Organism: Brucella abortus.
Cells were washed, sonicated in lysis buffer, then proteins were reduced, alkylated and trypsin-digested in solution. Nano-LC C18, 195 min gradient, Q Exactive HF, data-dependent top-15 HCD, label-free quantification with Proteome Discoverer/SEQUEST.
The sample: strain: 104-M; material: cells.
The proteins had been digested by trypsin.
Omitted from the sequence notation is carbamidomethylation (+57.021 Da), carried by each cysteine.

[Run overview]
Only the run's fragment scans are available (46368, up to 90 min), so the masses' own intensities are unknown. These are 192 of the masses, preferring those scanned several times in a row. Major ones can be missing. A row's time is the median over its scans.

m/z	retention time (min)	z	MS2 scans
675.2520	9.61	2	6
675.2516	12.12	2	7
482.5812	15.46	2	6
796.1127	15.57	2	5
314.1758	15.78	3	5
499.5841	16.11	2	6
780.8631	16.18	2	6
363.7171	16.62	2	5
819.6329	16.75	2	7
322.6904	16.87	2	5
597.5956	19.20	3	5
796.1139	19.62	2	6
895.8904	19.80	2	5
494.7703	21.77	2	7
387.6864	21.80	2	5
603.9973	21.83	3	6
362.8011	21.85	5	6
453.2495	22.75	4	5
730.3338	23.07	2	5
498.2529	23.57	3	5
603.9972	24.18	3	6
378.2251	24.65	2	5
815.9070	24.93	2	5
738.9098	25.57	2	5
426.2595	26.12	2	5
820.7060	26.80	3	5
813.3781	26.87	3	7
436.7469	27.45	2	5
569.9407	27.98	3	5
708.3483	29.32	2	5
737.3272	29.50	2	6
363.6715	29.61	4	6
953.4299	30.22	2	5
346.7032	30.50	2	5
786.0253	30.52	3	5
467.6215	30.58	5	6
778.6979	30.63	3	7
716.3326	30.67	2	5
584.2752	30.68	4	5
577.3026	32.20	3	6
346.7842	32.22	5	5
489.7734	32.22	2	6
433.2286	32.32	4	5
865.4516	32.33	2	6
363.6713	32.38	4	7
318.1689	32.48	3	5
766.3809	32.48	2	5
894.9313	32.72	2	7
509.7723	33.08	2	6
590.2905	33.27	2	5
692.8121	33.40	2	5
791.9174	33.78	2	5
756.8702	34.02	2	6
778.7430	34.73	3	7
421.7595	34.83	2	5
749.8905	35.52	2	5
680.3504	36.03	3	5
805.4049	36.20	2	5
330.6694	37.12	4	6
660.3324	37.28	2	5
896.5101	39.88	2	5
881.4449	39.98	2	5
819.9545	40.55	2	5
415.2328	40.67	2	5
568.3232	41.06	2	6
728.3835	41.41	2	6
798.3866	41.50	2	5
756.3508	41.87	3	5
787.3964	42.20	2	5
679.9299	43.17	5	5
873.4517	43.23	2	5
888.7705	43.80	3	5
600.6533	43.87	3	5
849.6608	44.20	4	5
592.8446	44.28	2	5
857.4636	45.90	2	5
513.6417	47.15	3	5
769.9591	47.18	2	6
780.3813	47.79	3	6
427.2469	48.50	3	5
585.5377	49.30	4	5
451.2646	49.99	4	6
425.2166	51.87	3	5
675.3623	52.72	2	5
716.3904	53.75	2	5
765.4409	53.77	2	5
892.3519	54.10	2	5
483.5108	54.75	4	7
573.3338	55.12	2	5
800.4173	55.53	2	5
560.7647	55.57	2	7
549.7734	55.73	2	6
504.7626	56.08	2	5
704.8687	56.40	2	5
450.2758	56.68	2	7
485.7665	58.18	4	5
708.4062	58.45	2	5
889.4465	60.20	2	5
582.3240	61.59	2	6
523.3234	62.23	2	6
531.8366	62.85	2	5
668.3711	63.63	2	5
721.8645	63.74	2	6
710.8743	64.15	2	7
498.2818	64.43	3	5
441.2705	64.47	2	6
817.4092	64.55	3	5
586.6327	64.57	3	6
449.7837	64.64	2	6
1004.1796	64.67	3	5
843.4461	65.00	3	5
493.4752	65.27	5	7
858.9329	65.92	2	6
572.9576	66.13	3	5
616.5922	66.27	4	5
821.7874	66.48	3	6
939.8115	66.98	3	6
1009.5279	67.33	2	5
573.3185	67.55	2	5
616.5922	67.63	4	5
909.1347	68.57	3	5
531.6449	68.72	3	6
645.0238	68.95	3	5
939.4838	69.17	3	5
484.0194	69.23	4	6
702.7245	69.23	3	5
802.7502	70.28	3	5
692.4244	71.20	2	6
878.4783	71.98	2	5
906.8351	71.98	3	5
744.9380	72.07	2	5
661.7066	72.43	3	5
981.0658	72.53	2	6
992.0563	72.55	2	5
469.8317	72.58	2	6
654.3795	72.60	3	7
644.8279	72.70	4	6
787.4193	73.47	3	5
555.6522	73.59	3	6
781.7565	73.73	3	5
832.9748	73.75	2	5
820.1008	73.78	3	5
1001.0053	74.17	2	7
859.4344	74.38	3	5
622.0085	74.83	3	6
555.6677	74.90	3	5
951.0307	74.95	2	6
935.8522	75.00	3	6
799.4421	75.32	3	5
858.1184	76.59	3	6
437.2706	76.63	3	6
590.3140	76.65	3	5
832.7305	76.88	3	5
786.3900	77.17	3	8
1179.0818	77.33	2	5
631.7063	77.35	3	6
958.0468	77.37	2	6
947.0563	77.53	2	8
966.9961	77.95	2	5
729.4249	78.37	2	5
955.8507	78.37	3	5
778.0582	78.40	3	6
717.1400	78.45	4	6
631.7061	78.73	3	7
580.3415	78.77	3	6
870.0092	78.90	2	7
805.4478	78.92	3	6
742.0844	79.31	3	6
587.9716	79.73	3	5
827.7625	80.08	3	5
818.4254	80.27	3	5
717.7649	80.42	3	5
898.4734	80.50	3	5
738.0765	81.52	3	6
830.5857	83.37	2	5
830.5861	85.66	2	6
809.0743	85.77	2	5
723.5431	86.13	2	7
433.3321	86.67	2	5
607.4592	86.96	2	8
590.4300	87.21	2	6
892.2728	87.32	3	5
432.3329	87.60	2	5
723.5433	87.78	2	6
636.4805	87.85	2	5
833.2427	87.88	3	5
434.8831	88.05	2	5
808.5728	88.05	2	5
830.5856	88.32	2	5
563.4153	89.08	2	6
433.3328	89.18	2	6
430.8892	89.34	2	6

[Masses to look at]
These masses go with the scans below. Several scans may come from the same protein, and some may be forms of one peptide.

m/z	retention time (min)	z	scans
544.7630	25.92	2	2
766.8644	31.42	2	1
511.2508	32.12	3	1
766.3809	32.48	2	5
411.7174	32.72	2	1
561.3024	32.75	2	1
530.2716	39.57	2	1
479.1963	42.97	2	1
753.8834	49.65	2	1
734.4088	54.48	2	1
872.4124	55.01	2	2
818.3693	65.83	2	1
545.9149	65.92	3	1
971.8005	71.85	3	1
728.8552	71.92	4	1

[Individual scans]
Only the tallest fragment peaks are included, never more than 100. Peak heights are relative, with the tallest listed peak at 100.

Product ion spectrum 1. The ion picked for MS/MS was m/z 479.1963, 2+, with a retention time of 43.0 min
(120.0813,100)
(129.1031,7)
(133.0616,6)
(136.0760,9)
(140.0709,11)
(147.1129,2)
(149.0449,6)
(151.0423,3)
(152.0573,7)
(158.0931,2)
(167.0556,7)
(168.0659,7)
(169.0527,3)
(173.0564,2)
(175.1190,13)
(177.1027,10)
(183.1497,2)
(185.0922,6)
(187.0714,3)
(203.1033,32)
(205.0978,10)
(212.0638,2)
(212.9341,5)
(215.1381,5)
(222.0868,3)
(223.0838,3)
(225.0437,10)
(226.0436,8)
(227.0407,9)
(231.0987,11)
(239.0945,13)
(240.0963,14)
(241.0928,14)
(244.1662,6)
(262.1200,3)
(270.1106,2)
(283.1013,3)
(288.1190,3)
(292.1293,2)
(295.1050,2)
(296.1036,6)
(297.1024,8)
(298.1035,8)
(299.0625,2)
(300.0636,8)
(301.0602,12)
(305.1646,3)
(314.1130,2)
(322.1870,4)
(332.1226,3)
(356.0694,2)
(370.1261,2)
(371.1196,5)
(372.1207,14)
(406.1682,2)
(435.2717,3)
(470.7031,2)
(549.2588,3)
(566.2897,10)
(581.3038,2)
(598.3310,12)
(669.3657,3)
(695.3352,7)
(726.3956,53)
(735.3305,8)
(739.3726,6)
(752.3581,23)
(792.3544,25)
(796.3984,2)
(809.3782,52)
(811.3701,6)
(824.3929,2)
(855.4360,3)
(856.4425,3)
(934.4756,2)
Shortlist: not identified

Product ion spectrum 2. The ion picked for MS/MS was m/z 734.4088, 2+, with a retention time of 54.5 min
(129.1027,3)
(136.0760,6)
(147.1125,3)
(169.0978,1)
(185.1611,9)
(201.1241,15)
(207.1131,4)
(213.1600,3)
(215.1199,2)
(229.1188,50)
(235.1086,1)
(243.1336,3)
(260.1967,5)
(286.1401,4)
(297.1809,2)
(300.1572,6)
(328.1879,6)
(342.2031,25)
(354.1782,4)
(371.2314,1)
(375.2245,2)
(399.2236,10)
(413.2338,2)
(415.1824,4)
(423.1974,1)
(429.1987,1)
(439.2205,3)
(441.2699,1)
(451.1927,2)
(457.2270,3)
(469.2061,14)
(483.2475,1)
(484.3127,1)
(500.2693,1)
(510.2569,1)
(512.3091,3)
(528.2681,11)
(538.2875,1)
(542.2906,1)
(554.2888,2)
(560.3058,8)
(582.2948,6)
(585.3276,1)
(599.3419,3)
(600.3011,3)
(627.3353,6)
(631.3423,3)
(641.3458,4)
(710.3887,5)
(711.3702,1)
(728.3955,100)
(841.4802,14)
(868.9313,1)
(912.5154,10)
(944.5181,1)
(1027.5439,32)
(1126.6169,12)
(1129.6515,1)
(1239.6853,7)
Shortlist:
1. VELVDAIPAGQDLK, 0.99
Protein: Threonine--tRNA ligase (thrS, Q57D65)
Annotated peaks: 129.1027 [y1-H2O], 147.1125 [y1], 169.0978 [int(PA)], 201.1241 [a2], 213.1600 [int(LV)], 229.1188 [b2], 243.1336 [int(EL)], 260.1967 [y2], 286.1401 [int(VDA)], 300.1572 [int(DAI)], 328.1879 [int(LVD)], 342.2031 [b3], 354.1782 [int(PAGQ)], 375.2245 [y3], 399.2236 [int(LVDA)], 441.2699 [b4], 457.2270 [int(ELVD)], 469.2061 [int(PAGQD)], 538.2875 [b5-H2O], 542.2906 [y5-H2O], 560.3058 [y5], 599.3419 [a6], 627.3353 [b6], 631.3423 [y6], 710.3887 [y7-H2O], 711.3702 [y7-NH3], 728.3955 [y7], 841.4802 [y8], 912.5154 [y9], 1027.5439 [y10], 1126.6169 [y11]

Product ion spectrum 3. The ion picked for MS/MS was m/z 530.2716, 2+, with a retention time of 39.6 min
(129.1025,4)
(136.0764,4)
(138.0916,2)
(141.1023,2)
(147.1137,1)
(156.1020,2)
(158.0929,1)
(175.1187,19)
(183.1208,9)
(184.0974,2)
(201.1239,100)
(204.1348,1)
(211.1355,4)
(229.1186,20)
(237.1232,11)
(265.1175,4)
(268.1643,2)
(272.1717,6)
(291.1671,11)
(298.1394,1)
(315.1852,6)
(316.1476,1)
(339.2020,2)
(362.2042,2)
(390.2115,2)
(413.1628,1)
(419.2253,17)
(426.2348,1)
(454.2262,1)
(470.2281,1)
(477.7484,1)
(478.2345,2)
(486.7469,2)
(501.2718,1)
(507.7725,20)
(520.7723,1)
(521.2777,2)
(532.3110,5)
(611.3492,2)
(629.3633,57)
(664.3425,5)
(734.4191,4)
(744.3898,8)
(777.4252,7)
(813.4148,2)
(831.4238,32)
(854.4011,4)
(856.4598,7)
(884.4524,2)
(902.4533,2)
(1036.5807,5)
Shortlist:
1. DLSDPLGASGK, 0.99
Protein: Threonine--tRNA ligase (thrS, Q57D65)
Annotated peaks: 129.1025 [y1-H2O], 147.1137 [y1], 201.1239 [a2], 204.1348 [y2], 229.1186 [b2], 268.1643 [int(PLG)], 291.1671 [y3], 298.1394 [b3-H2O], 315.1852 [y7 2+], 316.1476 [b3], 339.2020 [int(PLGA)], 362.2042 [y4], 419.2253 [y5], 426.2348 [int(PLGAS)], 532.3110 [y6], 611.3492 [y7-H2O], 629.3633 [y7], 744.3898 [y8], 813.4148 [y9-H2O], 831.4238 [y9]

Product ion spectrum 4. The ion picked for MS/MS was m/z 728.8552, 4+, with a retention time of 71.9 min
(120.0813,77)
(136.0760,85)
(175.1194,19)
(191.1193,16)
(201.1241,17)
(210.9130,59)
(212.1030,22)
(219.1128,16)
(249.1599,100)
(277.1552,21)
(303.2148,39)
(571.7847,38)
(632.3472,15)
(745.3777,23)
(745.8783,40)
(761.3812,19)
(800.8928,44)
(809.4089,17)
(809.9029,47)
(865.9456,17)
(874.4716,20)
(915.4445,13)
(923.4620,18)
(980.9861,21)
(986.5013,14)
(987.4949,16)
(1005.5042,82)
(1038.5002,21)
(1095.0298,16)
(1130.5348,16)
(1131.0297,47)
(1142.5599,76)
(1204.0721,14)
Shortlist:
1. IYGTAFANDNDLQAYLHMLEEAEKR, 0.99
Protein: Threonine--tRNA ligase (thrS, Q57D65)
Annotated peaks: 120.0813 [F immonium], 136.0760 [Y immonium], 175.1194 [y1], 191.1193 [int(AF-CO)], 219.1128 [int(AF)], 249.1599 [a2], 277.1552 [b2], 303.2148 [y2], 571.7847 [y9 2+], 745.3777 [y12 2+], 745.8783 [y12 2+ iso1], 761.3812 [y6], 800.8928 [y13-NH3 2+], 809.4089 [y13 2+], 865.9456 [y14 2+], 874.4716 [y7], 923.4620 [y15 2+], 987.4949 [y8-H2O], 1005.5042 [y8], 1095.0298 [y18 2+], 1130.5348 [y19 2+], 1142.5599 [y9], 1204.0721 [y20 2+]

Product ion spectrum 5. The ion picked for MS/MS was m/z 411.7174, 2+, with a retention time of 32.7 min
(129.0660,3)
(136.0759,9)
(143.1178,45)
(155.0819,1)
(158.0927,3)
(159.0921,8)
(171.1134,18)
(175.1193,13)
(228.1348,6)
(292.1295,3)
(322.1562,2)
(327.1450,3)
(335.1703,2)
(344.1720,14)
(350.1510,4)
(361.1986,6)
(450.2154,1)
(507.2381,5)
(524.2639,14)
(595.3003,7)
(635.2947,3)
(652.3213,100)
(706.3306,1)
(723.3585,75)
Shortlist:
1. VAGAYWR, 0.99
Protein: Threonine--tRNA ligase (thrS, Q57D65)
Annotated peaks: 129.0660 [int(AG)], 136.0759 [Y immonium], 143.1178 [a2], 158.0927 [y1-NH3], 159.0921 [W immonium], 171.1134 [b2], 175.1193 [y1], 228.1348 [b3], 292.1295 [int(GAY)], 322.1562 [int(YW-CO)], 344.1720 [y2-NH3], 350.1510 [int(YW)], 361.1986 [y2], 507.2381 [y3-NH3], 524.2639 [y3], 595.3003 [y4], 635.2947 [y5-NH3], 652.3213 [y5], 706.3306 [y6-NH3], 723.3585 [y6]

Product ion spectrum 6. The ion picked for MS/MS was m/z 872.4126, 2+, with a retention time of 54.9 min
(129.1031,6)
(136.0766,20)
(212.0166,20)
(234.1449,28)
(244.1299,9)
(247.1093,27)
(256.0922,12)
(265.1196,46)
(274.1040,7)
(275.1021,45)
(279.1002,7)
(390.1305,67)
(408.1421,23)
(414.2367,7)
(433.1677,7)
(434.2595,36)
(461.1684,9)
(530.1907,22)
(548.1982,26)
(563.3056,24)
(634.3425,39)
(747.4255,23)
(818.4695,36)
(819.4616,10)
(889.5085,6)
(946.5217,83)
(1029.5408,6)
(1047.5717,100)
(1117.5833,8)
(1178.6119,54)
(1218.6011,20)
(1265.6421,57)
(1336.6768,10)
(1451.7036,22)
Shortlist:
1. EYDASMTGAALAESISK, 0.99
Protein: Threonine--tRNA ligase (thrS, Q57D65)
Annotated peaks: 129.1031 [y1-H2O], 136.0766 [Y immonium], 234.1449 [y2], 256.0922 [int(DAS-H2O)], 265.1196 [a2], 274.1040 [int(DAS)], 275.1021 [b2-H2O], 279.1002 [int(YD)], 390.1305 [b3-H2O], 408.1421 [b3], 434.2595 [y4], 461.1684 [b4-H2O], 548.1982 [b5-H2O], 563.3056 [y5], 634.3425 [y6], 747.4255 [y7], 818.4695 [y8], 889.5085 [y9], 946.5217 [y10], 1047.5717 [y11], 1178.6119 [y12], 1265.6421 [y13], 1336.6768 [y14], 1451.7036 [y15]

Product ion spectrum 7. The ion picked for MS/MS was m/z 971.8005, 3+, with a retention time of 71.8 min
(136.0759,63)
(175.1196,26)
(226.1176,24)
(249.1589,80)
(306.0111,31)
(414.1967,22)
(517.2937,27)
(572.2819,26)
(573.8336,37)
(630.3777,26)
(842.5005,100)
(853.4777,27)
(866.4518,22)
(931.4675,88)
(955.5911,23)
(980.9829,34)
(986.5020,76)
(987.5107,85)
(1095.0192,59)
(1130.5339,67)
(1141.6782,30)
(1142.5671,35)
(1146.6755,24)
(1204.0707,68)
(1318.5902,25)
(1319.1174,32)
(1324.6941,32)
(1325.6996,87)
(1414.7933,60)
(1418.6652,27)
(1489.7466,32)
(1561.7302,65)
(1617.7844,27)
Shortlist:
1. IYGTAFANDNDLQAYLHMLEEAEKR selected as M+1, 0.85
2. none of these, 0.15
Protein: Threonine--tRNA ligase (thrS, Q57D65)
Annotated peaks: 136.0759 [Y immonium], 175.1196 [y1], 249.1589 [a2], 1095.0192 [y18 2+], 1130.5339 [y19 2+], 1142.5671 [y9], 1204.0707 [y20 2+], 1489.7466 [y12], 1617.7844 [y13]

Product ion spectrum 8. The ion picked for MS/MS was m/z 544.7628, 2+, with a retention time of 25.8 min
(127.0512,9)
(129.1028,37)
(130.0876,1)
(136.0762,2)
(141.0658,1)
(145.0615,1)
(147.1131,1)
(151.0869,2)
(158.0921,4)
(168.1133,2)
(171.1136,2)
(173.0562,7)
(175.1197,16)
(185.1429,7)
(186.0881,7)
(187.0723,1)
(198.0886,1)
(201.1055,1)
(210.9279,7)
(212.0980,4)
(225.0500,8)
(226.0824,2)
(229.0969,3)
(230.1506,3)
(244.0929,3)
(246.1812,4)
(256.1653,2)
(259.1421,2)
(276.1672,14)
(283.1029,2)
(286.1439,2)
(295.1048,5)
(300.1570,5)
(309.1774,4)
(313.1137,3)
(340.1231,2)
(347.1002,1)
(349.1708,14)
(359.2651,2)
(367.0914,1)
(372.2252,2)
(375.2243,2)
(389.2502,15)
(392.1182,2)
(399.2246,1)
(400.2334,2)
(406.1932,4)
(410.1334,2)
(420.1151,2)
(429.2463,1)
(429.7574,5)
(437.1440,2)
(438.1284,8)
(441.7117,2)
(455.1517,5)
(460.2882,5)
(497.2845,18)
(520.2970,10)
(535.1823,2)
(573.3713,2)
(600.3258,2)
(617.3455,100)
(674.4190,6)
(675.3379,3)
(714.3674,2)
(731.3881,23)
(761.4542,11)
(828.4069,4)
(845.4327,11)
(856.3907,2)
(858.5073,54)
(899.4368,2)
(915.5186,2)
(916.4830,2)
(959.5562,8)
Shortlist:
1. GDANNPMLTR, 0.99
Protein: Threonine--tRNA ligase (thrS, Q57D65)
Annotated peaks: 145.0615 [a2], 158.0921 [y1-NH3], 173.0562 [b2], 175.1197 [y1], 186.0881 [int(AN)], 187.0723 [int(DA)], 226.0824 [b3-H2O], 244.0929 [b3], 259.1421 [y2-NH3], 276.1672 [y2], 309.1774 [y5 2+], 340.1231 [b4-H2O], 372.2252 [y3-NH3], 389.2502 [y3], 455.1517 [b5-NH3], 520.2970 [y4], 600.3258 [y5-NH3], 617.3455 [y5], 714.3674 [y6-NH3], 731.3881 [y6], 828.4069 [y7-NH3], 845.4327 [y7], 899.4368 [y8-NH3]
Likely also present: KTPSTLALTR (2+), giving 230.1506 [b2], 460.2882 [y4], 573.3713 [y5], 674.4190 [y6], 761.4542 [y7], 858.5073 [y8], 959.5562 [y9]

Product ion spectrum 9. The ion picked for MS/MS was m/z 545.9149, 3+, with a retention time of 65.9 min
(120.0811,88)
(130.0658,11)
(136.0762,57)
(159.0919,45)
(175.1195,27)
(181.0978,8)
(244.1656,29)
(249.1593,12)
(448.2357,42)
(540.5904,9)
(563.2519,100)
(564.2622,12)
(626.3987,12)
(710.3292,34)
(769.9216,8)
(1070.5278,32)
Shortlist:
1. IYYQGDWFDLCR, 0.90
Protein: Threonine--tRNA ligase (thrS, Q57D65)
Annotated peaks: 120.0811 [F immonium], 136.0762 [Y immonium], 159.0919 [W immonium], 175.1195 [y1], 249.1593 [a2], 448.2357 [y3], 563.2519 [y4], 710.3292 [y5]

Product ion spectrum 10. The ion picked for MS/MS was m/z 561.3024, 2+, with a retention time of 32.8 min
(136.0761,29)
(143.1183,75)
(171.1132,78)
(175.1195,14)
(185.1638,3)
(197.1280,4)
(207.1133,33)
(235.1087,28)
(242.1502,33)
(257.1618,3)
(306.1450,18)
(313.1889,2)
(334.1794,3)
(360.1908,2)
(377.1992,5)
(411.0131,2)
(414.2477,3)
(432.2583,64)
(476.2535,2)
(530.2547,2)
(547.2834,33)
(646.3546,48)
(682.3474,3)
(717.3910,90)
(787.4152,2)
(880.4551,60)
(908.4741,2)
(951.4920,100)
Shortlist:
1. AVAYAVDGTVR, 0.99
Protein: Threonine--tRNA ligase (thrS, Q57D65)
Annotated peaks: 136.0761 [Y immonium], 143.1183 [a2], 171.1132 [b2], 175.1195 [y1], 207.1133 [int(AY-CO)], 235.1087 [int(AY)], 242.1502 [b3], 257.1618 [y2-NH3], 306.1450 [int(AYA)], 334.1794 [int(VAY)], 414.2477 [y4-H2O], 432.2583 [y4], 476.2535 [b5], 530.2547 [y5-NH3], 547.2834 [y5], 646.3546 [y6], 717.3910 [y7], 880.4551 [y8], 951.4920 [y9]

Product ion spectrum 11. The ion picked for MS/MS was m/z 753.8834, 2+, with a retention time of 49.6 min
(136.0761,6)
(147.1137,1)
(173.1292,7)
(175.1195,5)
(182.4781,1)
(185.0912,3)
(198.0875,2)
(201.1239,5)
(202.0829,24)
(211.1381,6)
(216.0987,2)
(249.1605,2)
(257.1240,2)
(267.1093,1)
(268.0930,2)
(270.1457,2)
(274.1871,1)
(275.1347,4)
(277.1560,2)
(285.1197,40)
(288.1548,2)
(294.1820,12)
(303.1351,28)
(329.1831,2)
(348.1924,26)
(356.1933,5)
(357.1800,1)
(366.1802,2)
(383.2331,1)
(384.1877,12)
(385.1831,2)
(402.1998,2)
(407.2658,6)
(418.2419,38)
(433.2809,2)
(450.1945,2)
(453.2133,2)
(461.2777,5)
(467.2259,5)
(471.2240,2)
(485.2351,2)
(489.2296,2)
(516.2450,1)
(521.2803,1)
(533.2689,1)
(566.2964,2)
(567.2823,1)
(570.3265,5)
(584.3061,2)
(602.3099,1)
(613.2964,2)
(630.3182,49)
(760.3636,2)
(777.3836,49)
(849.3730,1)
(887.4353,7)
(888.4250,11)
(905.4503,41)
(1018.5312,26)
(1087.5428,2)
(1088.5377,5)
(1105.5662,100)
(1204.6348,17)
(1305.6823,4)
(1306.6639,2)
Shortlist:
1. SNTVSLQFPDGSVR, 0.99
Protein: Threonine--tRNA ligase (thrS, Q57D65)
Annotated peaks: 173.1292 [int(TV-CO)], 175.1195 [y1], 198.0875 [int(NT-H2O)], 201.1239 [int(TV)], 202.0829 [b2], 216.0987 [int(NT)], 270.1457 [int(TVS-H2O)], 274.1871 [y2], 275.1347 [a3], 285.1197 [b3-H2O], 288.1548 [int(TVS)], 329.1831 [int(SLQ)], 384.1877 [b4-H2O], 402.1998 [b4], 418.2419 [y4], 471.2240 [b5-H2O], 489.2296 [b5], 516.2450 [y5-NH3], 533.2689 [y5], 584.3061 [b6-H2O], 602.3099 [b6], 613.2964 [y6-NH3], 630.3182 [y6], 760.3636 [y7-NH3], 777.3836 [y7], 887.4353 [y8-H2O], 888.4250 [y8-NH3], 905.4503 [y8], 1018.5312 [y9], 1088.5377 [y10-NH3], 1105.5662 [y10], 1204.6348 [y11], 1305.6823 [y12]

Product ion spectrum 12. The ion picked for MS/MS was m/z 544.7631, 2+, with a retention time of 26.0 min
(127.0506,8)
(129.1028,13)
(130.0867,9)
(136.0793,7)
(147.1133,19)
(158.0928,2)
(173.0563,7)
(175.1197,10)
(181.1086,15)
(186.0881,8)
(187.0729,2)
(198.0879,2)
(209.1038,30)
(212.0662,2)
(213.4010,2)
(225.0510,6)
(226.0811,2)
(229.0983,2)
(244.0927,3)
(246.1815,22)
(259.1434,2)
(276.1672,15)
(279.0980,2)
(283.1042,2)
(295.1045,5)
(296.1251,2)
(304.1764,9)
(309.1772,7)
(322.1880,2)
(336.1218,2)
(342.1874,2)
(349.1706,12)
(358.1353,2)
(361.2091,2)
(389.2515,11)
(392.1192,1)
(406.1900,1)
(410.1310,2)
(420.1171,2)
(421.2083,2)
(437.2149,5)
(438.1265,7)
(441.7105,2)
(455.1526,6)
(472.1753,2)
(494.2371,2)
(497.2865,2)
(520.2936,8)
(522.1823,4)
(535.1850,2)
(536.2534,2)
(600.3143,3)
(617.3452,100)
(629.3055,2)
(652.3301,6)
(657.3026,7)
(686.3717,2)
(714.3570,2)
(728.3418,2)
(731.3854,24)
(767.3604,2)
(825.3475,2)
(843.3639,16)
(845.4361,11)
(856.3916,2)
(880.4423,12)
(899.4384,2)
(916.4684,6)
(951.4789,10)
The same precursor as scan 8 and at about the same time. The peaks in common include that scan's y1, y2, y3, y4, y5, y5 2+, y6 and y7.
Shortlist:
1. GDANNPMLTR, 0.99
Protein: Threonine--tRNA ligase (thrS, Q57D65)
Annotated peaks: 158.0928 [y1-NH3], 173.0563 [b2], 175.1197 [y1], 186.0881 [int(AN)], 187.0729 [int(DA)], 226.0811 [b3-H2O], 244.0927 [b3], 259.1434 [y2-NH3], 276.1672 [y2], 309.1772 [y5 2+], 342.1874 [int(PML)], 358.1353 [b4], 389.2515 [y3], 455.1526 [b5-NH3], 472.1753 [b5], 520.2936 [y4], 536.2534 [precursor-NH3 2+], 600.3143 [y5-NH3], 617.3452 [y5], 714.3570 [y6-NH3], 731.3854 [y6], 845.4361 [y7], 899.4384 [y8-NH3], 916.4684 [y8]

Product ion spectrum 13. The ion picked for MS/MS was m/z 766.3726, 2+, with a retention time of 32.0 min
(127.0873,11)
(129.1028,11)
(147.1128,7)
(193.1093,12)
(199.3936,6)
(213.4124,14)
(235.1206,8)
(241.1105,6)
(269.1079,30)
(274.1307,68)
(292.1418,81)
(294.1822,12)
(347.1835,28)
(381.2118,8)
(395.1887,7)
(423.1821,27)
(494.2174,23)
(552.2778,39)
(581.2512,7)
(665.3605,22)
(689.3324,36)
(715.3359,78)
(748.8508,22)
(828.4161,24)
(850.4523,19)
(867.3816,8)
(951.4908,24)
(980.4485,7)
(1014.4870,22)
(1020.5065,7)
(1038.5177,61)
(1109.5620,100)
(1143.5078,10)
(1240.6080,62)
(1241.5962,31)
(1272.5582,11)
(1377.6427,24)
Shortlist:
1. GPHMASTGQIGNSFK, 0.99
Protein: Threonine--tRNA ligase (thrS, Q57D65)
Annotated peaks: 127.0873 [a2], 129.1028 [y1-H2O], 147.1128 [y1], 235.1206 [int(PH)], 241.1105 [int(HM-CO)], 269.1079 [int(HM)], 274.1307 [b3-H2O], 292.1418 [b3], 294.1822 [y2], 381.2118 [y3], 395.1887 [a4], 423.1821 [b4], 494.2174 [b5], 552.2778 [y5], 581.2512 [b6], 665.3605 [y6], 689.3324 [y13 2+], 850.4523 [y8], 867.3816 [b9], 951.4908 [y9], 980.4485 [b10], 1020.5065 [y10-H2O], 1038.5177 [y10], 1109.5620 [y11], 1240.6080 [y12], 1377.6427 [y13]

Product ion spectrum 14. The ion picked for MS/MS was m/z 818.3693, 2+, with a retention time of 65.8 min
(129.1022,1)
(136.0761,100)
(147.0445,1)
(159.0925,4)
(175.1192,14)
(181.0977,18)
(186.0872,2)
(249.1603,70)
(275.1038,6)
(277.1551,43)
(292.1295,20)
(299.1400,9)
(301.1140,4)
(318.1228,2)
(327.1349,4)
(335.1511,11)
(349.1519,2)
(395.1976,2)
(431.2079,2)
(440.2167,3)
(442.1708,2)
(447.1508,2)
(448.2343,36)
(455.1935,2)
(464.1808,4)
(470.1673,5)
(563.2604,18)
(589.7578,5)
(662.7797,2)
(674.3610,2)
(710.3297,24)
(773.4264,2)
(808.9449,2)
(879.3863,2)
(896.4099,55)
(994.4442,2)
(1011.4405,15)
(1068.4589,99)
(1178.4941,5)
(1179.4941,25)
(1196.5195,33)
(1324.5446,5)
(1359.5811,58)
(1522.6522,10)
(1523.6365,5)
The same neutral mass as scan 9, in a different charge state and at about the same time. The peaks in common include scan 9's y1, y3, y4 and y5.
Shortlist:
1. IYYQGDWFDLCR, 0.99
Protein: Threonine--tRNA ligase (thrS, Q57D65)
Annotated peaks: 136.0761 [Y immonium], 159.0925 [W immonium], 175.1192 [y1], 186.0872 [int(QG)], 249.1603 [a2], 277.1551 [b2], 292.1295 [int(YQ)], 299.1400 [int(YY-CO)], 301.1140 [int(QGD)], 318.1228 [y2-NH3], 327.1349 [int(YY)], 335.1511 [y2], 349.1519 [int(YQG)], 431.2079 [y3-NH3], 440.2167 [b3], 448.2343 [y3], 455.1935 [int(YYQ)], 464.1808 [int(YQGD)], 563.2604 [y4], 589.7578 [y9-H2O 2+], 710.3297 [y5], 879.3863 [y6-NH3], 896.4099 [y6], 1011.4405 [y7], 1068.4589 [y8], 1179.4941 [y9-NH3], 1196.5195 [y9], 1359.5811 [y10], 1522.6522 [y11]

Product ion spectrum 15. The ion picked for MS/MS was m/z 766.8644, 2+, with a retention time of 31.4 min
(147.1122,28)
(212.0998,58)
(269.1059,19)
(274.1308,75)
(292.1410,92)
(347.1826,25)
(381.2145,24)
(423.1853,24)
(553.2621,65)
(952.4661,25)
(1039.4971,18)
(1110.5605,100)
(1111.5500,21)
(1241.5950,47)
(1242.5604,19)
Against scan 13, this peptide measures about 0.98 Da heavier. The peaks in common include scan 13's b3, b4, y1 and y3. Moved by the same mass: that scan's y5 to 553.2621, y9 to 952.4661, y10 to 1039.4971, y11 to 1110.5605, y12 to 1241.5950.
Shortlist:
1. GPHMASTGQIGN(deam)SFK, 0.98
Protein: Threonine--tRNA ligase (thrS, Q57D65)
Annotated peaks: 147.1122 [y1], 269.1059 [int(HM)], 274.1308 [b3-H2O], 292.1410 [b3], 381.2145 [y3], 423.1853 [b4], 553.2621 [y5], 952.4661 [y9], 1039.4971 [y10], 1110.5605 [y11], 1241.5950 [y12]

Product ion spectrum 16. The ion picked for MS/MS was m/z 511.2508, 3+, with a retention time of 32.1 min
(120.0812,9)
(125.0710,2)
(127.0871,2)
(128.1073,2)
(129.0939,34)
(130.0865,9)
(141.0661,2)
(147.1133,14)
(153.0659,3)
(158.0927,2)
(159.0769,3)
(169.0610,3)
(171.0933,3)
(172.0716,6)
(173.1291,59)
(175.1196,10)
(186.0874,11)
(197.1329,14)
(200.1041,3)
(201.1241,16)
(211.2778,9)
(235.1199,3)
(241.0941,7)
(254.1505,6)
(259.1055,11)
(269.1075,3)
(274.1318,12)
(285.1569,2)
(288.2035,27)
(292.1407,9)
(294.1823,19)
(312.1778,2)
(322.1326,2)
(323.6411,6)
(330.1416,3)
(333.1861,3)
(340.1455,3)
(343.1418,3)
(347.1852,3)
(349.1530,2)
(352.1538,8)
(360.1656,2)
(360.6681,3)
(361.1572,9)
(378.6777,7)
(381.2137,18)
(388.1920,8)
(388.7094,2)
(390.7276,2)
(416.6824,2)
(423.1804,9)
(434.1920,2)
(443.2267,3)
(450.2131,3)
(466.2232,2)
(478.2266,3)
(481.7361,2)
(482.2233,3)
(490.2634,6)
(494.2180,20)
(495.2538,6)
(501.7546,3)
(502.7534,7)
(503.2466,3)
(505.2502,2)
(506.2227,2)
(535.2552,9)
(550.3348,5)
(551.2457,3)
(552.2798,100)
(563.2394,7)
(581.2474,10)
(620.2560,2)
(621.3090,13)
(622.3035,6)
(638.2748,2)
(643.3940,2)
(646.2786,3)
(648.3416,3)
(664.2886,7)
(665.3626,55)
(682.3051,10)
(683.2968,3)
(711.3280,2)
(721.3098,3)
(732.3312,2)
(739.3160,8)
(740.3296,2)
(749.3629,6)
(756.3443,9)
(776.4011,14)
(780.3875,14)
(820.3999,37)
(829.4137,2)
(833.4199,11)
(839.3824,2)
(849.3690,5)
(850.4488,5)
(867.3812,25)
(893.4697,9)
The same neutral mass as scan 13, in a different charge state and at about the same time. Shared peaks include that scan's b6, b9, y1, y2, y3, y5, y6 and y8.
Shortlist:
1. GPHMASTGQIGNSFK, 0.99
Protein: Threonine--tRNA ligase (thrS, Q57D65)
Annotated peaks: 120.0812 [F immonium], 127.0871 [a2], 130.0865 [y1-NH3], 141.0661 [int(AS-H2O)], 147.1133 [y1], 158.0927 [int(GQ-CO)], 159.0769 [int(AS)], 172.0716 [int(GN)], 186.0874 [int(GQ)], 235.1199 [int(PH)], 241.0941 [int(GNS-H2O)], 259.1055 [int(GNS)], 269.1075 [int(HM)], 274.1318 [b3-H2O], 285.1569 [int(IGN)], 292.1407 [b3], 294.1823 [y2], 333.1861 [y6 2+], 340.1455 [int(HMA)], 349.1530 [int(NSF)], 361.1572 [b8-H2O 2+], 381.2137 [y3], 423.1804 [b4], 434.1920 [b9 2+], 466.2232 [a5], 478.2266 [y4-NH3], 481.7361 [b10-H2O 2+], 482.2233 [b10-NH3 2+], 494.2180 [b5], 495.2538 [y4], 505.2502 [precursor-H2O 3+], 535.2552 [y5-NH3], 552.2798 [y5], 563.2394 [b6-H2O], 581.2474 [b6], 648.3416 [y6-NH3], 664.2886 [b7-H2O], 665.3626 [y6], 682.3051 [b7], 711.3280 [a8], 721.3098 [b8-H2O], 739.3160 [b8], 776.4011 [y7-NH3], 833.4199 [y8-NH3], 839.3824 [a9], 849.3690 [b9-H2O], 850.4488 [y8], 867.3812 [b9]

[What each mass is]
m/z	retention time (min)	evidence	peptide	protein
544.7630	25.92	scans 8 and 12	GDANNPMLTR	thrS
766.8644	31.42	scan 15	GPHMASTGQIGN(deam)SFK	thrS
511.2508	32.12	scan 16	GPHMASTGQIGNSFK	thrS
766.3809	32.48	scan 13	GPHMASTGQIGNSFK	thrS
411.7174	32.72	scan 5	VAGAYWR	thrS
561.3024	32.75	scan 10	AVAYAVDGTVR	thrS
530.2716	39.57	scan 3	DLSDPLGASGK	thrS
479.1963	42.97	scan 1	not assigned	-
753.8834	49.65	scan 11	SNTVSLQFPDGSVR	thrS
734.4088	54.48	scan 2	VELVDAIPAGQDLK	thrS
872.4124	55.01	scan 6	EYDASMTGAALAESISK	thrS
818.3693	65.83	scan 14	IYYQGDWFDLCR	thrS
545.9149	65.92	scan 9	IYYQGDWFDLCR	thrS
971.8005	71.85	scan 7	IYGTAFANDNDLQAYLHMLEEAEKR selected as M+1	thrS
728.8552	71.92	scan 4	IYGTAFANDNDLQAYLHMLEEAEKR	thrS

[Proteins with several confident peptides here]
- Scans 2, 3, 4, 5, 6, 7, 8, 9, 10, 11, 12, 13, 14, 15 and 16: 10 peptides of Threonine--tRNA ligase (thrS, Q57D65). These scans cover residues 2-32, 38-59, 160-200 and 204-245 of its 658 residues.